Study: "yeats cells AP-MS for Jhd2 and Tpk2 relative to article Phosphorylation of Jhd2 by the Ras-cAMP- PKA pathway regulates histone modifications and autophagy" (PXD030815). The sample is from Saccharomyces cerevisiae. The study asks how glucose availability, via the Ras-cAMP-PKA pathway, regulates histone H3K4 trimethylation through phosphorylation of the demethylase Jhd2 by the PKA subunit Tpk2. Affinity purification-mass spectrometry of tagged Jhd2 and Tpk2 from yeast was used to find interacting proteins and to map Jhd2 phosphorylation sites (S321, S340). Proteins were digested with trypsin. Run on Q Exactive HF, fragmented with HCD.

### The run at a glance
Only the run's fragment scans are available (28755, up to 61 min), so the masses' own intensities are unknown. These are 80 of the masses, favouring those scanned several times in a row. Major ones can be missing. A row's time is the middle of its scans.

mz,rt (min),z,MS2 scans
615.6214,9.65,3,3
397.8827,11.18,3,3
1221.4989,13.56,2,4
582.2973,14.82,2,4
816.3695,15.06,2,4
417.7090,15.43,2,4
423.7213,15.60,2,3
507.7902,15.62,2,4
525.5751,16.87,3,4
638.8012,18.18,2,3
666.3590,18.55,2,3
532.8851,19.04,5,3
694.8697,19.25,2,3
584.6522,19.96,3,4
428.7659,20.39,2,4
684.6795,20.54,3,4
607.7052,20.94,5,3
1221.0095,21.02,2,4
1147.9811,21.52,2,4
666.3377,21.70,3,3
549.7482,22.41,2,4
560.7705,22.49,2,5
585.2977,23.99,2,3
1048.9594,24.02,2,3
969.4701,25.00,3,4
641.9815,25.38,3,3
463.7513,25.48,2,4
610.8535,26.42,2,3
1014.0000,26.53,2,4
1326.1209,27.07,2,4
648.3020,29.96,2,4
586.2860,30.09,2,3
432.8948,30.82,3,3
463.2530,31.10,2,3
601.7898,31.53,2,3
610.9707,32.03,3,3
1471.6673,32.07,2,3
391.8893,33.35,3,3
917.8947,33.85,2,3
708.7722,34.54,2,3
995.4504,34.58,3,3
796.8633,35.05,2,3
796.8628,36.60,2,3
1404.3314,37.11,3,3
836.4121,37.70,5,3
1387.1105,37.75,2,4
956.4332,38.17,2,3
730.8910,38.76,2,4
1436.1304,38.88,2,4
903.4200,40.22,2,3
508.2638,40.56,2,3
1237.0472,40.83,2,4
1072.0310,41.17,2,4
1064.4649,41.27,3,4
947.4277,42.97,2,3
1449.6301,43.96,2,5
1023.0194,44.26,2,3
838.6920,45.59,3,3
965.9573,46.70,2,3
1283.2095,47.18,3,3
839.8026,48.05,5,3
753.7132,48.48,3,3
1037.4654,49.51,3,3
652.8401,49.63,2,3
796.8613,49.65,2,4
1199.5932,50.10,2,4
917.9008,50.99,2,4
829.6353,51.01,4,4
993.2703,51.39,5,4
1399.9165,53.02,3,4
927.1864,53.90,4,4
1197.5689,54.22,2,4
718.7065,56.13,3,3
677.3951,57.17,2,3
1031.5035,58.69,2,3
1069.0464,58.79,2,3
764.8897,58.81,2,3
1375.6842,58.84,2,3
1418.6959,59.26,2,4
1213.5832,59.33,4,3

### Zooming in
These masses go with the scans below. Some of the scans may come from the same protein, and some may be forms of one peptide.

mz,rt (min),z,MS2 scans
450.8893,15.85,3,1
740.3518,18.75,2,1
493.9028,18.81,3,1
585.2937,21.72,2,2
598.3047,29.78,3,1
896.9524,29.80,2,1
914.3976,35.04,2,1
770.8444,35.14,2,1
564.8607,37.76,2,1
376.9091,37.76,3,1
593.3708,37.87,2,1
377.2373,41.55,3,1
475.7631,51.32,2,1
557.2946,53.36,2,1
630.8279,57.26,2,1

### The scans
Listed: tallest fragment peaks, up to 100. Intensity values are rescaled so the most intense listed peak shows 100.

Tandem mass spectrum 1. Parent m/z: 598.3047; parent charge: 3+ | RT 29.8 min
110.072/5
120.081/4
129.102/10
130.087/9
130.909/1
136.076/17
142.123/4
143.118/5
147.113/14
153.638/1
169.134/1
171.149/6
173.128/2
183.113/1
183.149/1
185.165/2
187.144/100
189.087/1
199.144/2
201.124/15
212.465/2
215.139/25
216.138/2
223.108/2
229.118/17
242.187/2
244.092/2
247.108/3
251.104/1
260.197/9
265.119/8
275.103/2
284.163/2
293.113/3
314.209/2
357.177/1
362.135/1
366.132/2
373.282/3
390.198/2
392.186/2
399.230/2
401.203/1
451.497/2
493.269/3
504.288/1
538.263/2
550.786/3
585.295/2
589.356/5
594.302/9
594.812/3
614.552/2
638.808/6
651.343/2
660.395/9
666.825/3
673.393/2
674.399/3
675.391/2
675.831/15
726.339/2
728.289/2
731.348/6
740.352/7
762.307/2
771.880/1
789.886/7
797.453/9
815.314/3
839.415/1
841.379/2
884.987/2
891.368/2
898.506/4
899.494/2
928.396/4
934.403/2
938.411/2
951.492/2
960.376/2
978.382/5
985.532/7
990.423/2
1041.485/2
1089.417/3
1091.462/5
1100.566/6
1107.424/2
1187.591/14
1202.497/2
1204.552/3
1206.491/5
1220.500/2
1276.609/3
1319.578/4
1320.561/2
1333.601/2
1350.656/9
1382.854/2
Suggested sequence: TIVEYSDSTHASEILK
How sure: confident
Ions assigned: 110.072 = immonium H; 129.102 = y1-18; 130.087 = y1-17; 136.076 = immonium Y; 147.113 = y1; 187.144 = y3(2+); 189.087 = int. ST; 201.124 = int. VE-28; 215.139 = b2; 223.108 = int. YS-28; 229.118 = int. VE; 242.187 = y2-18; 251.104 = int. YS; 260.197 = y2; 265.119 = int. EY-28; 275.103 = int. EY-18; 293.113 = int. EY; 314.209 = b3; 366.132 = int. YSD; 373.282 = y3; 399.230 = y7(2+); 401.203 = int. ASEI; 493.269 = y9(2+); 550.786 = y10(2+); 585.295 = y11-18(2+); 589.356 = y5; 594.302 = y11(2+); 660.395 = y6; 666.825 = y12-18(2+); 675.831 = y12(2+); 731.348 = y13-18(2+); 740.352 = y13(2+); 789.886 = y14(2+); 797.453 = y7; 898.506 = y8; 985.532 = y9; 1100.566 = y10; 1187.591 = y11; 1204.552 = b11; 1350.656 = y12

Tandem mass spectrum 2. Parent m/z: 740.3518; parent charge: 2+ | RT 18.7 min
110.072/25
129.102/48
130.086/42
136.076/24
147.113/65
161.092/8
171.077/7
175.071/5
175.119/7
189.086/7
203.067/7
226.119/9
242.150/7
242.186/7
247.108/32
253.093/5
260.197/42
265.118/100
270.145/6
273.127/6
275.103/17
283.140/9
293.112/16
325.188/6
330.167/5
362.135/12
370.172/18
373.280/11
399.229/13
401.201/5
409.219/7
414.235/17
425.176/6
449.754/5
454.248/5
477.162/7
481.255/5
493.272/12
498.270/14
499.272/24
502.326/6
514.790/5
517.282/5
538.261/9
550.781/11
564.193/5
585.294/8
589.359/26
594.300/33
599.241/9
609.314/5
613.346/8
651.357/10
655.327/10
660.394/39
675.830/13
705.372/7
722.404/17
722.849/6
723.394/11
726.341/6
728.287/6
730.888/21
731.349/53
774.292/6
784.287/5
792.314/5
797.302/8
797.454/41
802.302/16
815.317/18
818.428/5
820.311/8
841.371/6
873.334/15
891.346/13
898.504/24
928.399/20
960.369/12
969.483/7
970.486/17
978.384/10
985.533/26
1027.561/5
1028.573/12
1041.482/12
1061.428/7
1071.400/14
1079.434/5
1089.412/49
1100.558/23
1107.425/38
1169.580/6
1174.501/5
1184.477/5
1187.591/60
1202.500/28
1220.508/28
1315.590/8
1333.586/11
Against scan 1, the neutral mass is about 313.20 Da lighter. The peaks in common include that scan's y8, y9, y9(2+), y10, y10(2+), y11, y11(2+) and y12(2+). Moved by the same mass: scan 1's b11 to 891.346 (b8 here).
Suggested sequence: EYSDSTHASEILK
How sure: confident
Ions assigned: 110.072 = immonium H; 129.102 = y1-18; 130.086 = y1-17; 136.076 = immonium Y; 147.113 = y1; 161.092 = int. ST-28; 171.077 = int. ST-18; 175.071 = int. SD-28; 189.086 = int. ST; 203.067 = int. SD; 242.186 = y2-18; 260.197 = y2; 265.118 = a2; 275.103 = b2-18; 293.112 = b2; 330.167 = int. SEI; 362.135 = b3-18; 373.280 = y3; 399.229 = y7(2+); 401.201 = int. ASEI; 425.176 = int. HASE; 449.754 = y8(2+); 477.162 = b4-18; 493.272 = y9(2+); 502.326 = y4; 550.781 = y10(2+); 564.193 = b5-18; 585.294 = y11-18(2+); 589.359 = y5; 594.300 = y11(2+); 660.394 = y6; 675.830 = y12(2+); 731.349 = precursor-18(2+); 792.314 = a7; 797.454 = y7; 802.302 = b7-18; 820.311 = b7; 873.334 = b8-18; 891.346 = b8; 898.504 = y8; 960.369 = b9-18; 978.384 = b9; 985.533 = y9; 1079.434 = a10; 1089.412 = b10-18; 1100.558 = y10; 1107.425 = b10; 1169.580 = y11-18; 1187.591 = y11; 1202.500 = b11-18; 1220.508 = b11; 1315.590 = b12-18; 1333.586 = b12

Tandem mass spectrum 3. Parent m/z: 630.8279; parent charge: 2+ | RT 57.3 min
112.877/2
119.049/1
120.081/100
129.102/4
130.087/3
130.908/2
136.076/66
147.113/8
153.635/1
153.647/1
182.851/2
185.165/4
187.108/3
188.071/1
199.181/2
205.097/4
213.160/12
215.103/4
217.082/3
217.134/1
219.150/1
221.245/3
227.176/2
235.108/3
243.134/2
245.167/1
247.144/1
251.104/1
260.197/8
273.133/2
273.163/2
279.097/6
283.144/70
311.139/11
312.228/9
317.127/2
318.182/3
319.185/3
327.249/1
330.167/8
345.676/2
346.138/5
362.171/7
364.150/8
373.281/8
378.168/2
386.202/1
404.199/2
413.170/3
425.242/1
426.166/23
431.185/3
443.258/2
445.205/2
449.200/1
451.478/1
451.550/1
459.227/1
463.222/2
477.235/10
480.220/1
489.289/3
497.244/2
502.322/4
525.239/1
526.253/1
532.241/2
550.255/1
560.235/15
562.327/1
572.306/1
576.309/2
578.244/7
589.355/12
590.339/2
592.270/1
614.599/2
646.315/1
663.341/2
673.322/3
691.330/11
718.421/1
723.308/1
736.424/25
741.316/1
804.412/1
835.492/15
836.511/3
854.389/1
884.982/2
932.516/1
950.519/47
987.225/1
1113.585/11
Suggested sequence: FYDVFSELIK
How sure: confident
Ions assigned: 120.081 = immonium F; 129.102 = y1-18; 130.087 = y1-17; 136.076 = immonium Y; 147.113 = y1; 187.108 = int. DV-28; 199.181 = int. LI-28; 215.103 = int. DV; 217.082 = int. SE; 219.150 = int. VF-28; 227.176 = int. LI; 235.108 = int. FS; 243.134 = int. EL; 247.144 = int. VF; 251.104 = int. YD-28; 260.197 = y2; 279.097 = int. YD; 283.144 = a2; 311.139 = b2; 330.167 = int. SEL; 346.138 = int. FSE-18; 362.171 = int. DVF; 364.150 = int. FSE; 373.281 = y3; 378.168 = int. YDV; 426.166 = b3; 449.200 = int. DVFS; 463.222 = int. VFSE; 477.235 = int. FSEL; 502.322 = y4; 525.239 = b4; 589.355 = y5; 736.424 = y6; 835.492 = y7; 932.516 = y8-18; 950.519 = y8; 1113.585 = y9

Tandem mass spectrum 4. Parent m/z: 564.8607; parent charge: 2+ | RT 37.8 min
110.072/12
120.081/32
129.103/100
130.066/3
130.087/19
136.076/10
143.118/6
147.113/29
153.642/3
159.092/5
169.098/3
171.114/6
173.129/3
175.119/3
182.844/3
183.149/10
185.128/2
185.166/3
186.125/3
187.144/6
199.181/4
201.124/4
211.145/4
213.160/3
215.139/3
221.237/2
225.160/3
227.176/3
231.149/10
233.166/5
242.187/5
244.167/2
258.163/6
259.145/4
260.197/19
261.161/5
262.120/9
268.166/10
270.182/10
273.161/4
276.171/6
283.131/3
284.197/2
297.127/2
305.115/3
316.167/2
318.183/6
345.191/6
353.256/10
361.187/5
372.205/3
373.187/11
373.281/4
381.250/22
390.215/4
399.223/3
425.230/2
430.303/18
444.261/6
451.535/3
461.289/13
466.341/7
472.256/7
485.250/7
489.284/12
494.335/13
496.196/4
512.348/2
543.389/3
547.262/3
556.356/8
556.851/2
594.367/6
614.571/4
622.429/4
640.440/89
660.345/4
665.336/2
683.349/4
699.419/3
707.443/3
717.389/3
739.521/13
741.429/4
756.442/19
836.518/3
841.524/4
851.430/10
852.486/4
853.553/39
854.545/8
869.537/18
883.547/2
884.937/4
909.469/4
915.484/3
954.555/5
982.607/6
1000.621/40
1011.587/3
Suggested sequence: KFNVPIGLLK
How sure: confident
Ions assigned: 120.081 = immonium F; 129.103 = y1-18; 130.087 = y1-17; 143.118 = int. IG-28; 147.113 = y1; 171.114 = int. IG; 183.149 = int. PI-28; 199.181 = int. LL-28; 211.145 = int. PI; 227.176 = int. LL; 242.187 = y2-18; 258.163 = b2-18; 259.145 = b2-17; 260.197 = y2; 262.120 = int. FN; 268.166 = int. PIG; 276.171 = b2; 284.197 = int. IGL; 361.187 = int. FNV; 372.205 = b3-18; 373.187 = b3-17; 373.281 = y3; 381.250 = int. PIGL; 390.215 = b3; 430.303 = y4; 461.289 = a4; 472.256 = b4-17; 489.284 = b4; 494.335 = int. PIGLL; 543.389 = y5; 640.440 = y6; 699.419 = b6; 756.442 = b7; 836.518 = y8-17; 853.553 = y8; 982.607 = b9; 1000.621 = y9

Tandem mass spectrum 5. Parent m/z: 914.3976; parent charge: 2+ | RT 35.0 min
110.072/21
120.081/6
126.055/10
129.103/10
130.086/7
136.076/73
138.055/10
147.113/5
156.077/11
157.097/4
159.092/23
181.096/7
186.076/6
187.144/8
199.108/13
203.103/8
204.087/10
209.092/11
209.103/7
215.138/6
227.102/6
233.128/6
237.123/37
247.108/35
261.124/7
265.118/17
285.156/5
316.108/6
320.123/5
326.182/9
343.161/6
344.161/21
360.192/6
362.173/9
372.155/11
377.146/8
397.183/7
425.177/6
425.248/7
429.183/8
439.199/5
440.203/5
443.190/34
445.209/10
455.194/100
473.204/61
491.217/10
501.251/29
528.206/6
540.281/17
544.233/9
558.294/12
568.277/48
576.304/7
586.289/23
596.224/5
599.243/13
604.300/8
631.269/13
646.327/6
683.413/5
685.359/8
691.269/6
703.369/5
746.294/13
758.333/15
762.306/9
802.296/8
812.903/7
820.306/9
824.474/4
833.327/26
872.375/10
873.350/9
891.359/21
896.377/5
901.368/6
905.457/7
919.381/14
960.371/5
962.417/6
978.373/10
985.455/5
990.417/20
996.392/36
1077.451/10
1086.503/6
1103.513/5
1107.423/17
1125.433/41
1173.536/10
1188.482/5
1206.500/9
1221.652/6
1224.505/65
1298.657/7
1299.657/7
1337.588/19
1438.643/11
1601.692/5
Suggested sequence: EPYTIVEYSDSTHASE
How sure: confident
Ions assigned: 110.072 = immonium H; 136.076 = immonium Y; 187.144 = int. TI-28; 199.108 = a2; 209.092 = b2-18; 209.103 = int. HA; 215.138 = int. TI; 227.102 = b2; 233.128 = int. PY-28; 237.123 = int. YT-28; 247.108 = int. YT-18; 261.124 = int. PY; 265.118 = int. YT; 362.173 = a3; 372.155 = b3-18; 397.183 = int. STHA; 425.177 = y4-18; 443.190 = y4; 473.204 = b4-18; 491.217 = b4; 544.233 = y5; 576.304 = a5; 586.289 = b5-18; 604.300 = b5; 631.269 = y6; 685.359 = b6-18; 703.369 = b6; 746.294 = y7; 833.327 = y8; 978.373 = y9-18; 996.392 = y9; 1107.423 = y10-18; 1125.433 = y10; 1206.500 = y11-18; 1224.505 = y11; 1337.588 = y12; 1438.643 = y13; 1601.692 = y14

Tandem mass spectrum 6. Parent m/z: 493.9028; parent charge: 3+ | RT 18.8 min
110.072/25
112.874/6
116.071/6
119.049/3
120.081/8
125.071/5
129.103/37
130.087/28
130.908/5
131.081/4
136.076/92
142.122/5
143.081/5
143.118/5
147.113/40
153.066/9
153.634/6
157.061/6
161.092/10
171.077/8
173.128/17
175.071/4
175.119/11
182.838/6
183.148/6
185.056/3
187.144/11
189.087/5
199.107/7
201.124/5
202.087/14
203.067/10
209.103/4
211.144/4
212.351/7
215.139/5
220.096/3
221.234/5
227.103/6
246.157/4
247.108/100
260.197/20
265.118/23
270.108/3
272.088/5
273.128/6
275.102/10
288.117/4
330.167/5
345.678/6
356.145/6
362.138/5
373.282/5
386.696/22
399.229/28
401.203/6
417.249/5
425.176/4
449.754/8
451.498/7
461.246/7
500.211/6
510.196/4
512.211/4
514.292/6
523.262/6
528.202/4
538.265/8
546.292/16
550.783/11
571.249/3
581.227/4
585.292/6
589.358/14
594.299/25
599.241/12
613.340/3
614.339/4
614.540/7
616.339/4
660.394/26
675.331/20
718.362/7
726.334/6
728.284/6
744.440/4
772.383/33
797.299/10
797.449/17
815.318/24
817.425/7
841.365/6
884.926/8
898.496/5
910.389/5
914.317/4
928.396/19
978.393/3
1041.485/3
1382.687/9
Same neutral mass as scan 2, at another charge and at about the same time. The peaks in common include scan 2's y5, y6, y7, y7(2+), y8, y8(2+), y10(2+) and y11(2+).
Suggested sequence: EYSDSTHASEILK
How sure: confident
Ions assigned: 110.072 = immonium H; 129.103 = y1-18; 130.087 = y1-17; 136.076 = immonium Y; 147.113 = y1; 187.144 = y3(2+); 260.197 = y2; 265.118 = a2; 270.108 = int. ASE-18; 275.102 = b2-18; 288.117 = int. ASE; 330.167 = int. SEI; 362.138 = b3-18; 373.282 = y3; 399.229 = y7(2+); 401.203 = int. ASEI; 425.176 = int. HASE; 449.754 = y8(2+); 550.783 = y10(2+); 585.292 = y11-18(2+); 589.358 = y5; 594.299 = y11(2+); 660.394 = y6; 797.449 = y7; 898.496 = y8

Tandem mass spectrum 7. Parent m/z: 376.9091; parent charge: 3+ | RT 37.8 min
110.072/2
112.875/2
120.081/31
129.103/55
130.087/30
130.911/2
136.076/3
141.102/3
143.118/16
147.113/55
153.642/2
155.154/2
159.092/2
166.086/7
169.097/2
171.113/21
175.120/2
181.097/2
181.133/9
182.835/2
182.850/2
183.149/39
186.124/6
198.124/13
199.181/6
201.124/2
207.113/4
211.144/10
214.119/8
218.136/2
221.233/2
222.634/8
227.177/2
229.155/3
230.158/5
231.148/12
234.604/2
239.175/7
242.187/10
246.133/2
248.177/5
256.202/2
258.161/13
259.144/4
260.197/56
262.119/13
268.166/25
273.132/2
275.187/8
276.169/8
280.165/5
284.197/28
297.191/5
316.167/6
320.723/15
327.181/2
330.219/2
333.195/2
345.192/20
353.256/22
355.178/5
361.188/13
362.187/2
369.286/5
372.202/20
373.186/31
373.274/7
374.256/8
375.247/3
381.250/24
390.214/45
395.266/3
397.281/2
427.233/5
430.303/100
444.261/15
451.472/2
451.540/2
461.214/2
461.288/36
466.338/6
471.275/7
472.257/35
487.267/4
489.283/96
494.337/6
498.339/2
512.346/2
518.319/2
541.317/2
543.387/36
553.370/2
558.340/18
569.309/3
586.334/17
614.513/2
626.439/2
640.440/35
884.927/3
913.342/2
The same neutral mass as scan 4, in a different charge state and at about the same time. Shared peaks include that scan's b2, b3, b4, y1, y2, y4, y5 and y6.
Suggested sequence: KFNVPIGLLK
How sure: confident
Ions assigned: 120.081 = immonium F; 129.103 = y1-18; 130.087 = y1-17; 143.118 = int. IG-28; 147.113 = y1; 171.113 = int. IG; 183.149 = int. PI-28; 186.124 = int. NV-28; 199.181 = int. LL-28; 211.144 = int. PI; 214.119 = int. NV; 227.177 = int. LL; 242.187 = y2-18; 248.177 = a2; 258.161 = b2-18; 259.144 = b2-17; 260.197 = y2; 262.119 = int. FN; 268.166 = int. PIG; 276.169 = b2; 284.197 = int. IGL; 320.723 = y6(2+); 361.188 = int. FNV; 372.202 = b3-18; 373.186 = b3-17; 381.250 = int. PIGL; 390.214 = b3; 397.281 = int. IGLL; 430.303 = y4; 461.288 = a4; 471.275 = b4-18; 472.257 = b4-17; 489.283 = b4; 494.337 = int. PIGLL; 543.387 = y5; 558.340 = a5; 569.309 = b5-17; 586.334 = b5; 640.440 = y6

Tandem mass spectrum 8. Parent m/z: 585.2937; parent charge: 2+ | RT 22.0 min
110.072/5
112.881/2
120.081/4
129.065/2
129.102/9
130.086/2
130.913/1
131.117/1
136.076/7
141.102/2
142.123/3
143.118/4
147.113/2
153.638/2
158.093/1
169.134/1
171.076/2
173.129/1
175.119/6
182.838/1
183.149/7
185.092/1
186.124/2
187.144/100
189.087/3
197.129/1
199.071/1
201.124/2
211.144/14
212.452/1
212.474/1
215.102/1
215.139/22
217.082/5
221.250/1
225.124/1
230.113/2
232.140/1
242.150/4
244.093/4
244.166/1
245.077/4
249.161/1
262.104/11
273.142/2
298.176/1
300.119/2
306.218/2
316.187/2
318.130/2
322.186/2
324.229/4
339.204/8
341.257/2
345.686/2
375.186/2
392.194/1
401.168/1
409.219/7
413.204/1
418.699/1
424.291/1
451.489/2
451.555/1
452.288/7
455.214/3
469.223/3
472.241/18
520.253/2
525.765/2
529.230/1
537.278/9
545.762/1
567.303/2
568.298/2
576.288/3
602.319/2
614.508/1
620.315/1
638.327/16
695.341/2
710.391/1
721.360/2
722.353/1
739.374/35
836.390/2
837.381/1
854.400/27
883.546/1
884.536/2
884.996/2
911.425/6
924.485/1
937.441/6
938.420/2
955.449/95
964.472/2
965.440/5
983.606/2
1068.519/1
Suggested sequence: TLTDTTQSFR
How sure: confident
Ions assigned: 120.081 = immonium F; 158.093 = y1-17; 175.119 = y1; 187.144 = a2; 189.087 = int. TD-28; 197.129 = b2-18; 199.071 = int. TD-18; 215.139 = b2; 217.082 = int. TD; 230.113 = int. TQ; 298.176 = b3-18; 300.119 = int. TDT-18; 316.187 = b3; 318.130 = int. TDT; 322.186 = y2; 392.194 = y3-17; 409.219 = y3; 413.204 = b4-18; 418.699 = y7-18(2+); 469.223 = y8-18(2+); 520.253 = y4-17; 525.765 = y9-18(2+); 537.278 = y4; 576.288 = precursor-18(2+); 620.315 = y5-18; 638.327 = y5; 721.360 = y6-18; 722.353 = y6-17; 739.374 = y6; 836.390 = y7-18; 837.381 = y7-17; 854.400 = y7; 937.441 = y8-18; 938.420 = y8-17; 955.449 = y8

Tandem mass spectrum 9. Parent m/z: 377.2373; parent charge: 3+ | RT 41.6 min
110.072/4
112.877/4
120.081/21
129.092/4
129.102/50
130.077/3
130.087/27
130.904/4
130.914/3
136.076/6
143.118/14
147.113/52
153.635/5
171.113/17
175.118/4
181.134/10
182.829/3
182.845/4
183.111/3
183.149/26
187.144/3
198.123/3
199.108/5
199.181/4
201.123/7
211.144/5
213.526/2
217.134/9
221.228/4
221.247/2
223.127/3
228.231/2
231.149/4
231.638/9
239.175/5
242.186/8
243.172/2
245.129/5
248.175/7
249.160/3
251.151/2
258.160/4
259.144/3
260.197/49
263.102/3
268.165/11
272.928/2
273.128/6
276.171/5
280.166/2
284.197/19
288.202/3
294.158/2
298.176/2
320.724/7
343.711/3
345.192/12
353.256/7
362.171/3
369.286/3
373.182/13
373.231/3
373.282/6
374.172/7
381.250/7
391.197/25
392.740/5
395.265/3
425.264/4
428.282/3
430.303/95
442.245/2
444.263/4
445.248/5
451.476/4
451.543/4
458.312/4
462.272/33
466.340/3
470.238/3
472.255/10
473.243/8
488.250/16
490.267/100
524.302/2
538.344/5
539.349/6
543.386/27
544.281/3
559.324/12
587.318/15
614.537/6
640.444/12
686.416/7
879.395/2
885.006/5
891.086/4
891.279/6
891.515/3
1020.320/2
Relative to scan 4, this peptide measures about 0.98 Da heavier. The peaks in common include scan 4's b2, y1, y2, y3, y4, y5 and y6. Moved by the same mass: scan 4's b3 to 391.197, b4 to 490.267.
Suggested sequence: KFN(+0.98)VPIGLLK
How sure: confident
Ions assigned: 120.081 = immonium F; 129.102 = y1-18; 130.077 = b2-17(2+); 130.087 = y1-17; 143.118 = int. IG-28; 147.113 = y1; 171.113 = int. IG; 183.149 = int. PI-28; 187.144 = y3(2+); 211.144 = int. PI; 242.186 = y2-18; 243.172 = y2-17; 248.175 = a2; 258.160 = b2-18; 259.144 = b2-17; 260.197 = y2; 263.102 = int. FN(+0.98); 268.165 = int. PIG; 276.171 = b2; 284.197 = int. IGL; 320.724 = y6(2+); 362.171 = int. FN(+0.98)V; 373.282 = y3; 374.172 = b3-17; 381.250 = int. PIGL; 391.197 = b3; 430.303 = y4; 462.272 = a4; 472.255 = b4-18; 473.243 = b4-17; 490.267 = b4; 543.386 = y5; 559.324 = a5; 587.318 = b5; 640.444 = y6

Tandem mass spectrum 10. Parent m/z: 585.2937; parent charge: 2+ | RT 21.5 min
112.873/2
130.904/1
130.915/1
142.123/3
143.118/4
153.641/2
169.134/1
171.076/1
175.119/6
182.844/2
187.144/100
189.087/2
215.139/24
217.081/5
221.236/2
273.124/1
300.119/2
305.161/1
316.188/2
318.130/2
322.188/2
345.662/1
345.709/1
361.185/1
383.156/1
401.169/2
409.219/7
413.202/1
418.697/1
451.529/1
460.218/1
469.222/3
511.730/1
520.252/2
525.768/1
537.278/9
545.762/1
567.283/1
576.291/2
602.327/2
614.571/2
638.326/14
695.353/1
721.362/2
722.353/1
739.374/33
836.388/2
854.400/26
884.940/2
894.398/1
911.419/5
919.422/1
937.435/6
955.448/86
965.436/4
Same precursor as scan 8. Shared peaks include that scan's y1, y2, y3, y4, y5, y6, y7 and y8.
Suggested sequence: TLTDTTQSFR
How sure: confident
Ions assigned: 175.119 = y1; 187.144 = a2; 189.087 = int. TD-28; 215.139 = b2; 217.081 = int. TD; 300.119 = int. TDT-18; 305.161 = y2-17; 316.188 = b3; 318.130 = int. TDT; 322.188 = y2; 361.185 = y6-18(2+); 409.219 = y3; 413.202 = b4-18; 418.697 = y7-18(2+); 469.222 = y8-18(2+); 520.252 = y4-17; 525.768 = y9-18(2+); 537.278 = y4; 576.291 = precursor-18(2+); 638.326 = y5; 721.362 = y6-18; 722.353 = y6-17; 739.374 = y6; 836.388 = y7-18; 854.400 = y7; 937.435 = y8-18; 955.448 = y8

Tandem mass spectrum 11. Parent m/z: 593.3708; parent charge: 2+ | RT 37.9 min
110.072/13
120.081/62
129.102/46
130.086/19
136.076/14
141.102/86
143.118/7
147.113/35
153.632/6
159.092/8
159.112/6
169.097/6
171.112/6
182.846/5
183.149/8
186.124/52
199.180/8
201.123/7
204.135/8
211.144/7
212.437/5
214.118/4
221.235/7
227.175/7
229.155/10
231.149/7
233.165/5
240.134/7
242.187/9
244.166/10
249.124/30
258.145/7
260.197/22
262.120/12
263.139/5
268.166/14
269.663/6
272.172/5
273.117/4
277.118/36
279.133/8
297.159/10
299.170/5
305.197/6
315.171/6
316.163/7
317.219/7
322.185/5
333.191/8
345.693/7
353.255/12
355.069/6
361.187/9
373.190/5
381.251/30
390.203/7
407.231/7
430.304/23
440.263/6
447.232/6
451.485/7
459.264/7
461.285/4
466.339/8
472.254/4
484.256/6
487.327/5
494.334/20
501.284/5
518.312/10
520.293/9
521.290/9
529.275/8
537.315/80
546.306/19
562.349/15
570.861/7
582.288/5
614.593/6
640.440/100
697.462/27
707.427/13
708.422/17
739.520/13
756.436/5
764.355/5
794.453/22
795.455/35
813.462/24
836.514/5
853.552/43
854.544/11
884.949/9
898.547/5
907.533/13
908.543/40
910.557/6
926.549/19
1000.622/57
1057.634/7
Compared with scan 4, this peptide measures about 57.02 Da heavier. The peaks in common include that scan's y1, y2, y4, y6, y8 and y9. Shifted by that mass: that scan's b2 to 333.191, b3 to 447.232, b4 to 546.306, b6 to 756.436, b7 to 813.462.
Suggested sequence: (+57.02)-KFNVPIGLLK
How sure: likely
Lower-ranked matches: K(+57.02)FNVPIGLLK, unlikely
Ions assigned for the first candidate: 120.081 = immonium F; 129.102 = y1-18; 130.086 = y1-17; 143.118 = int. IG-28; 147.113 = y1; 171.112 = int. IG; 183.149 = int. PI-28; 186.124 = b1; 199.180 = int. LL-28; 211.144 = int. PI; 214.118 = int. NV; 227.175 = int. LL; 242.187 = y2-18; 260.197 = y2; 262.120 = int. FN; 268.166 = int. PIG; 305.197 = a2; 316.163 = b2-17; 322.185 = b5(2+); 333.191 = b2; 361.187 = int. FNV; 381.251 = int. PIGL; 407.231 = b7(2+); 430.304 = y4; 447.232 = b3; 494.334 = int. PIGLL; 518.312 = a4; 529.275 = b4-17; 546.306 = b4; 640.440 = y6; 739.520 = y7; 756.436 = b6; 795.455 = b7-18; 813.462 = b7; 836.514 = y8-17; 853.552 = y8; 898.547 = a8; 908.543 = b8-18; 926.549 = b8; 1000.622 = y9

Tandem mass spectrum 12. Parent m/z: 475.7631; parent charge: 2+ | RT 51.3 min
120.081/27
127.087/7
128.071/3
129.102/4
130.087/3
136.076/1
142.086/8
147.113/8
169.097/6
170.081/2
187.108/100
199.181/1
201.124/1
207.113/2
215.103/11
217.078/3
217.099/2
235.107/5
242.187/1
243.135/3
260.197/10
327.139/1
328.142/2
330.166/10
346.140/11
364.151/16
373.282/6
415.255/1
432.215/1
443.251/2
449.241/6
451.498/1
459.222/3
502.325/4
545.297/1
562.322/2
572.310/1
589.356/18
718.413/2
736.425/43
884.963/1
Relative to scan 3, the neutral mass is about 310.13 Da lighter. Recurring here: that scan's y1, y2, y3, y4, y5 and y6. Shifted by that mass: scan 3's b4 to 215.103 (b2 here).
Suggested sequence: DVFSELIK
How sure: confident
Ions assigned: 120.081 = immonium F; 129.102 = y1-18; 130.087 = y1-17; 147.113 = y1; 187.108 = a2; 207.113 = int. FS-28; 215.103 = b2; 217.099 = int. FS-18; 235.107 = int. FS; 242.187 = y2-18; 243.135 = int. EL; 260.197 = y2; 330.166 = int. SEL; 346.140 = int. FSE-18; 364.151 = int. FSE; 373.282 = y3; 443.251 = int. SELI; 502.325 = y4; 589.356 = y5; 718.413 = y6-18; 736.425 = y6

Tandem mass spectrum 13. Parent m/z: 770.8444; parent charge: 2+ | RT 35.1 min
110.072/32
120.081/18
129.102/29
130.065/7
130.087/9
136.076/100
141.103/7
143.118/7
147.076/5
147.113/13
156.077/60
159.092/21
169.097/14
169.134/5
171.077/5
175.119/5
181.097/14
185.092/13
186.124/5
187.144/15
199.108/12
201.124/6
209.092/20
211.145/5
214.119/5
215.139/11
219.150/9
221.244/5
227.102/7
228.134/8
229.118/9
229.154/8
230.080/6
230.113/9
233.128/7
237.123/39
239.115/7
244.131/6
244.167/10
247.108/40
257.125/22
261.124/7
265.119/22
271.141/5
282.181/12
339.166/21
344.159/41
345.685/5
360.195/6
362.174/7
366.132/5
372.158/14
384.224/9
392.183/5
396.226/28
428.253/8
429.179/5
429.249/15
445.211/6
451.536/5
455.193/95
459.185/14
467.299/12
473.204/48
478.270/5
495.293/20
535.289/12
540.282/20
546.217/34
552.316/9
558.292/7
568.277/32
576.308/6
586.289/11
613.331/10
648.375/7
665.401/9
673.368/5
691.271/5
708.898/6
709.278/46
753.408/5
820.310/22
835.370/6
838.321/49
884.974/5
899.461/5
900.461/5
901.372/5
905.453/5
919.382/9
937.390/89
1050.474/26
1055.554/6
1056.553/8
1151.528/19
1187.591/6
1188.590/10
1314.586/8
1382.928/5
Relative to scan 5, the neutral mass is about 287.11 Da lighter. Shared peaks include scan 5's b2. Shifted by that mass: that scan's y5 to 257.125 (y2 here), y6 to 344.159 (y3 here), y7 to 459.185 (y4 here), y8 to 546.217 (y5 here), y9 to 709.278 (y6 here).
Suggested sequence: EPYTIVEYSDSTH
How sure: confident
Ions assigned: 110.072 = immonium H; 136.076 = immonium Y; 156.077 = y1; 187.144 = int. TI-28; 199.108 = a2; 201.124 = int. VE-28; 209.092 = b2-18; 215.139 = int. TI; 227.102 = b2; 229.118 = int. VE; 233.128 = int. PY-28; 237.123 = int. YT-28; 239.115 = y2-18; 247.108 = int. YT-18; 257.125 = y2; 261.124 = int. PY; 265.119 = int. YT; 344.159 = y3; 362.174 = a3; 366.132 = int. YSD; 372.158 = b3-18; 392.183 = int. VEY; 459.185 = y4; 473.204 = b4-18; 546.217 = y5; 586.289 = b5-18; 691.271 = y6-18; 709.278 = y6; 820.310 = y7-18; 838.321 = y7; 919.382 = y8-18; 937.390 = y8; 1050.474 = y9; 1151.528 = y10; 1314.586 = y11

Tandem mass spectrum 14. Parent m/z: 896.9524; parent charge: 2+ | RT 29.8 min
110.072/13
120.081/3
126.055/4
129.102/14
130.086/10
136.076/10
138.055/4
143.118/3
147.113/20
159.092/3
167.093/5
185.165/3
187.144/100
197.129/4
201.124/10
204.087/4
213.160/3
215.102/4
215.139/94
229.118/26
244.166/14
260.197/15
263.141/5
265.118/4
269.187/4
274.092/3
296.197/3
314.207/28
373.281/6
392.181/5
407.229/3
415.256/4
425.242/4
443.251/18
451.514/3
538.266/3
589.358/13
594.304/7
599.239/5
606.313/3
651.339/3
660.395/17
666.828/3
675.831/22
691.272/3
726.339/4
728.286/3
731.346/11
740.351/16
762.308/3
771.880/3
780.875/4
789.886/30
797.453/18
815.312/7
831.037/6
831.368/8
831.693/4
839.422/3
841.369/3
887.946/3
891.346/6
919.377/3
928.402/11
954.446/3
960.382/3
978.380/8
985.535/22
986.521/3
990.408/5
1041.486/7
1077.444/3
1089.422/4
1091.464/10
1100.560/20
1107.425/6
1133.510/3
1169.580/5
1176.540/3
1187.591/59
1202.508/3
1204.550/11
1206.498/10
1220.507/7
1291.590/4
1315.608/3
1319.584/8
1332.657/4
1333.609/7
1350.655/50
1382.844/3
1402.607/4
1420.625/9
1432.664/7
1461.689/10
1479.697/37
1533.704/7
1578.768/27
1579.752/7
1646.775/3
The same neutral mass as scan 1, in a different charge state and at about the same time. The peaks in common include scan 1's y9, y10, y11, y11(2+), y12, y12(2+), y13(2+) and y14(2+).
Suggested sequence: TIVEYSDSTHASEILK
How sure: confident
Ions assigned: 110.072 = immonium H; 129.102 = y1-18; 130.086 = y1-17; 136.076 = immonium Y; 147.113 = y1; 185.165 = int. IV-28; 187.144 = a2; 197.129 = b2-18; 201.124 = int. VE-28; 213.160 = int. IV; 215.139 = b2; 229.118 = int. VE; 260.197 = y2; 296.197 = b3-18; 314.207 = b3; 373.281 = y3; 392.181 = int. VEY; 415.256 = a4; 425.242 = b4-18; 443.251 = b4; 589.358 = y5; 594.304 = y11(2+); 606.313 = b5; 660.395 = y6; 666.828 = y12-18(2+); 675.831 = y12(2+); 731.346 = y13-18(2+); 740.351 = y13(2+); 780.875 = y14-18(2+); 789.886 = y14(2+); 797.453 = y7; 887.946 = precursor-18(2+); 985.535 = y9; 1100.560 = y10; 1133.510 = b10; 1169.580 = y11-18; 1187.591 = y11; 1204.550 = b11; 1291.590 = b12; 1350.655 = y12; 1402.607 = b13-18; 1420.625 = b13; 1461.689 = y13-18; 1479.697 = y13; 1533.704 = b14; 1578.768 = y14

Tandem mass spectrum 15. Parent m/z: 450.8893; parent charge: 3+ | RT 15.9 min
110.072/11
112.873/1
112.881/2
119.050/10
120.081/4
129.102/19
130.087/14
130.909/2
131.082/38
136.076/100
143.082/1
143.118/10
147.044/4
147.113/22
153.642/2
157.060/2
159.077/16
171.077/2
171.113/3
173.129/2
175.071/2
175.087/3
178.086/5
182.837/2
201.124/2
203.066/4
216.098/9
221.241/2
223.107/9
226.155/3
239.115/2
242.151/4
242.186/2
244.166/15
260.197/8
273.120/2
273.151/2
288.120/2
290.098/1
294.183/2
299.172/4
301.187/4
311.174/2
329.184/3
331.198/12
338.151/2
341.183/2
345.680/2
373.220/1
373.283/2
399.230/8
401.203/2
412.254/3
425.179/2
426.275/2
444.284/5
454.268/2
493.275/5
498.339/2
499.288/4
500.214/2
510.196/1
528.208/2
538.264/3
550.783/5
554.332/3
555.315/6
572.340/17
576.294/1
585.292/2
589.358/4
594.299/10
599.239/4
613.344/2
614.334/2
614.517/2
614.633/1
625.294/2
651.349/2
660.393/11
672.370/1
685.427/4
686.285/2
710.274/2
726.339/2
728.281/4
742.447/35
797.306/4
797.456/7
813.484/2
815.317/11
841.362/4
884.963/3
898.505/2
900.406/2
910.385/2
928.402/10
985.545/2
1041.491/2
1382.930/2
Against scan 6, this peptide measures about 129.04 Da lighter. Shared peaks include that scan's y3, y5, y6, y7, y7(2+), y8, y10(2+) and y11(2+).
Suggested sequence: YSDSTHASEILK
How sure: confident
Ions assigned: 110.072 = immonium H; 129.102 = y1-18; 130.087 = y1-17; 131.082 = int. AS-28; 136.076 = immonium Y; 147.113 = y1; 159.077 = int. AS; 175.071 = int. SD-28; 203.066 = int. SD; 223.107 = a2; 239.115 = int. TH; 242.186 = y2-18; 260.197 = y2; 288.120 = int. ASE; 290.098 = int. SDS; 329.184 = y9(3+); 373.283 = y3; 399.230 = y7(2+); 401.203 = int. ASEI; 425.179 = b8(2+); 493.275 = y9(2+); 550.783 = y10(2+); 572.340 = y5-17; 585.292 = y11-18(2+); 589.358 = y5; 594.299 = y11(2+); 660.393 = y6; 797.456 = y7; 898.505 = y8; 985.545 = y9

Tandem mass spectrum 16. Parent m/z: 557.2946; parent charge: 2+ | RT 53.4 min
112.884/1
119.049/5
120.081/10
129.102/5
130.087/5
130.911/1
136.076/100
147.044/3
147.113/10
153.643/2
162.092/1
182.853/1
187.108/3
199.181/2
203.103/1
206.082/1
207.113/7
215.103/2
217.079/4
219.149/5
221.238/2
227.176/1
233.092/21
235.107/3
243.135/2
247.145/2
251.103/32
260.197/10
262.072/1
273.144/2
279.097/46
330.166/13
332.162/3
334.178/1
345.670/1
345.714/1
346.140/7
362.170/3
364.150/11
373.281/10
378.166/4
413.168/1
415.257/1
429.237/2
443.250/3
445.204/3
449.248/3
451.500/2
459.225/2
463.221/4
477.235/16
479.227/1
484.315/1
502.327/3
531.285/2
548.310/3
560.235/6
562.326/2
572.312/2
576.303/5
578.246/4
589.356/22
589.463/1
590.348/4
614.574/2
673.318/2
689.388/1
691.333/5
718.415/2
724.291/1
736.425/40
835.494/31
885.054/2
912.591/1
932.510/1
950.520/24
Compared with scan 3, this peptide measures about 147.07 Da lighter. Recurring here: that scan's y1, y2, y3, y4, y5, y6, y7 and y8. Moved by the same mass: scan 3's b3 to 279.097 (b2 here), b4 to 378.166 (b3 here).
Suggested sequence: YDVFSELIK
How sure: confident
Ions assigned: 120.081 = immonium F; 129.102 = y1-18; 130.087 = y1-17; 136.076 = immonium Y; 147.113 = y1; 187.108 = int. DV-28; 199.181 = int. LI-28; 207.113 = int. FS-28; 215.103 = int. DV; 219.149 = int. VF-28; 227.176 = int. LI; 235.107 = int. FS; 243.135 = int. EL; 247.145 = int. VF; 251.103 = a2; 260.197 = y2; 279.097 = b2; 330.166 = int. SEL; 334.178 = int. VFS; 346.140 = int. FSE-18; 362.170 = int. DVF; 364.150 = int. FSE; 373.281 = y3; 378.166 = b3; 443.250 = int. SELI; 463.221 = int. VFSE; 477.235 = int. FSEL; 484.315 = y4-18; 502.327 = y4; 589.356 = y5; 718.415 = y6-18; 736.425 = y6; 835.494 = y7; 932.510 = y8-18; 950.520 = y8

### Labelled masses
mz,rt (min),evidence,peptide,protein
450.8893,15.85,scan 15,YSDSTHASEILK,JHD2
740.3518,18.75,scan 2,EYSDSTHASEILK,JHD2
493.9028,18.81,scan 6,EYSDSTHASEILK,JHD2
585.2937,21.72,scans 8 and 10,TLTDTTQSFR,JHD2
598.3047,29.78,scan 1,TIVEYSDSTHASEILK,JHD2
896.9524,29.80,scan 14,TIVEYSDSTHASEILK,JHD2
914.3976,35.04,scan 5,EPYTIVEYSDSTHASE,JHD2
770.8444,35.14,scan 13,EPYTIVEYSDSTH,JHD2
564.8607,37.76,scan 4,KFNVPIGLLK,JHD2
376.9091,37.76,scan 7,KFNVPIGLLK,JHD2
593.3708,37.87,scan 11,(+57.02)-KFNVPIGLLK (site uncertain),JHD2
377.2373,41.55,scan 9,KFN(+0.98)VPIGLLK,JHD2
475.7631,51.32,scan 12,DVFSELIK,JHD2
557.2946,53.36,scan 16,YDVFSELIK,JHD2
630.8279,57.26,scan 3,FYDVFSELIK,JHD2

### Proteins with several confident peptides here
- Scans 1, 2, 3, 4, 5, 6, 7, 8, 9, 10, 11, 12, 13, 14, 15 and 16: 10 peptides of Histone demethylase JHD2 (JHD2, P47156). These scans cover residues 98-116, 121-130, 134-143 and 167-176 of its 728 residues.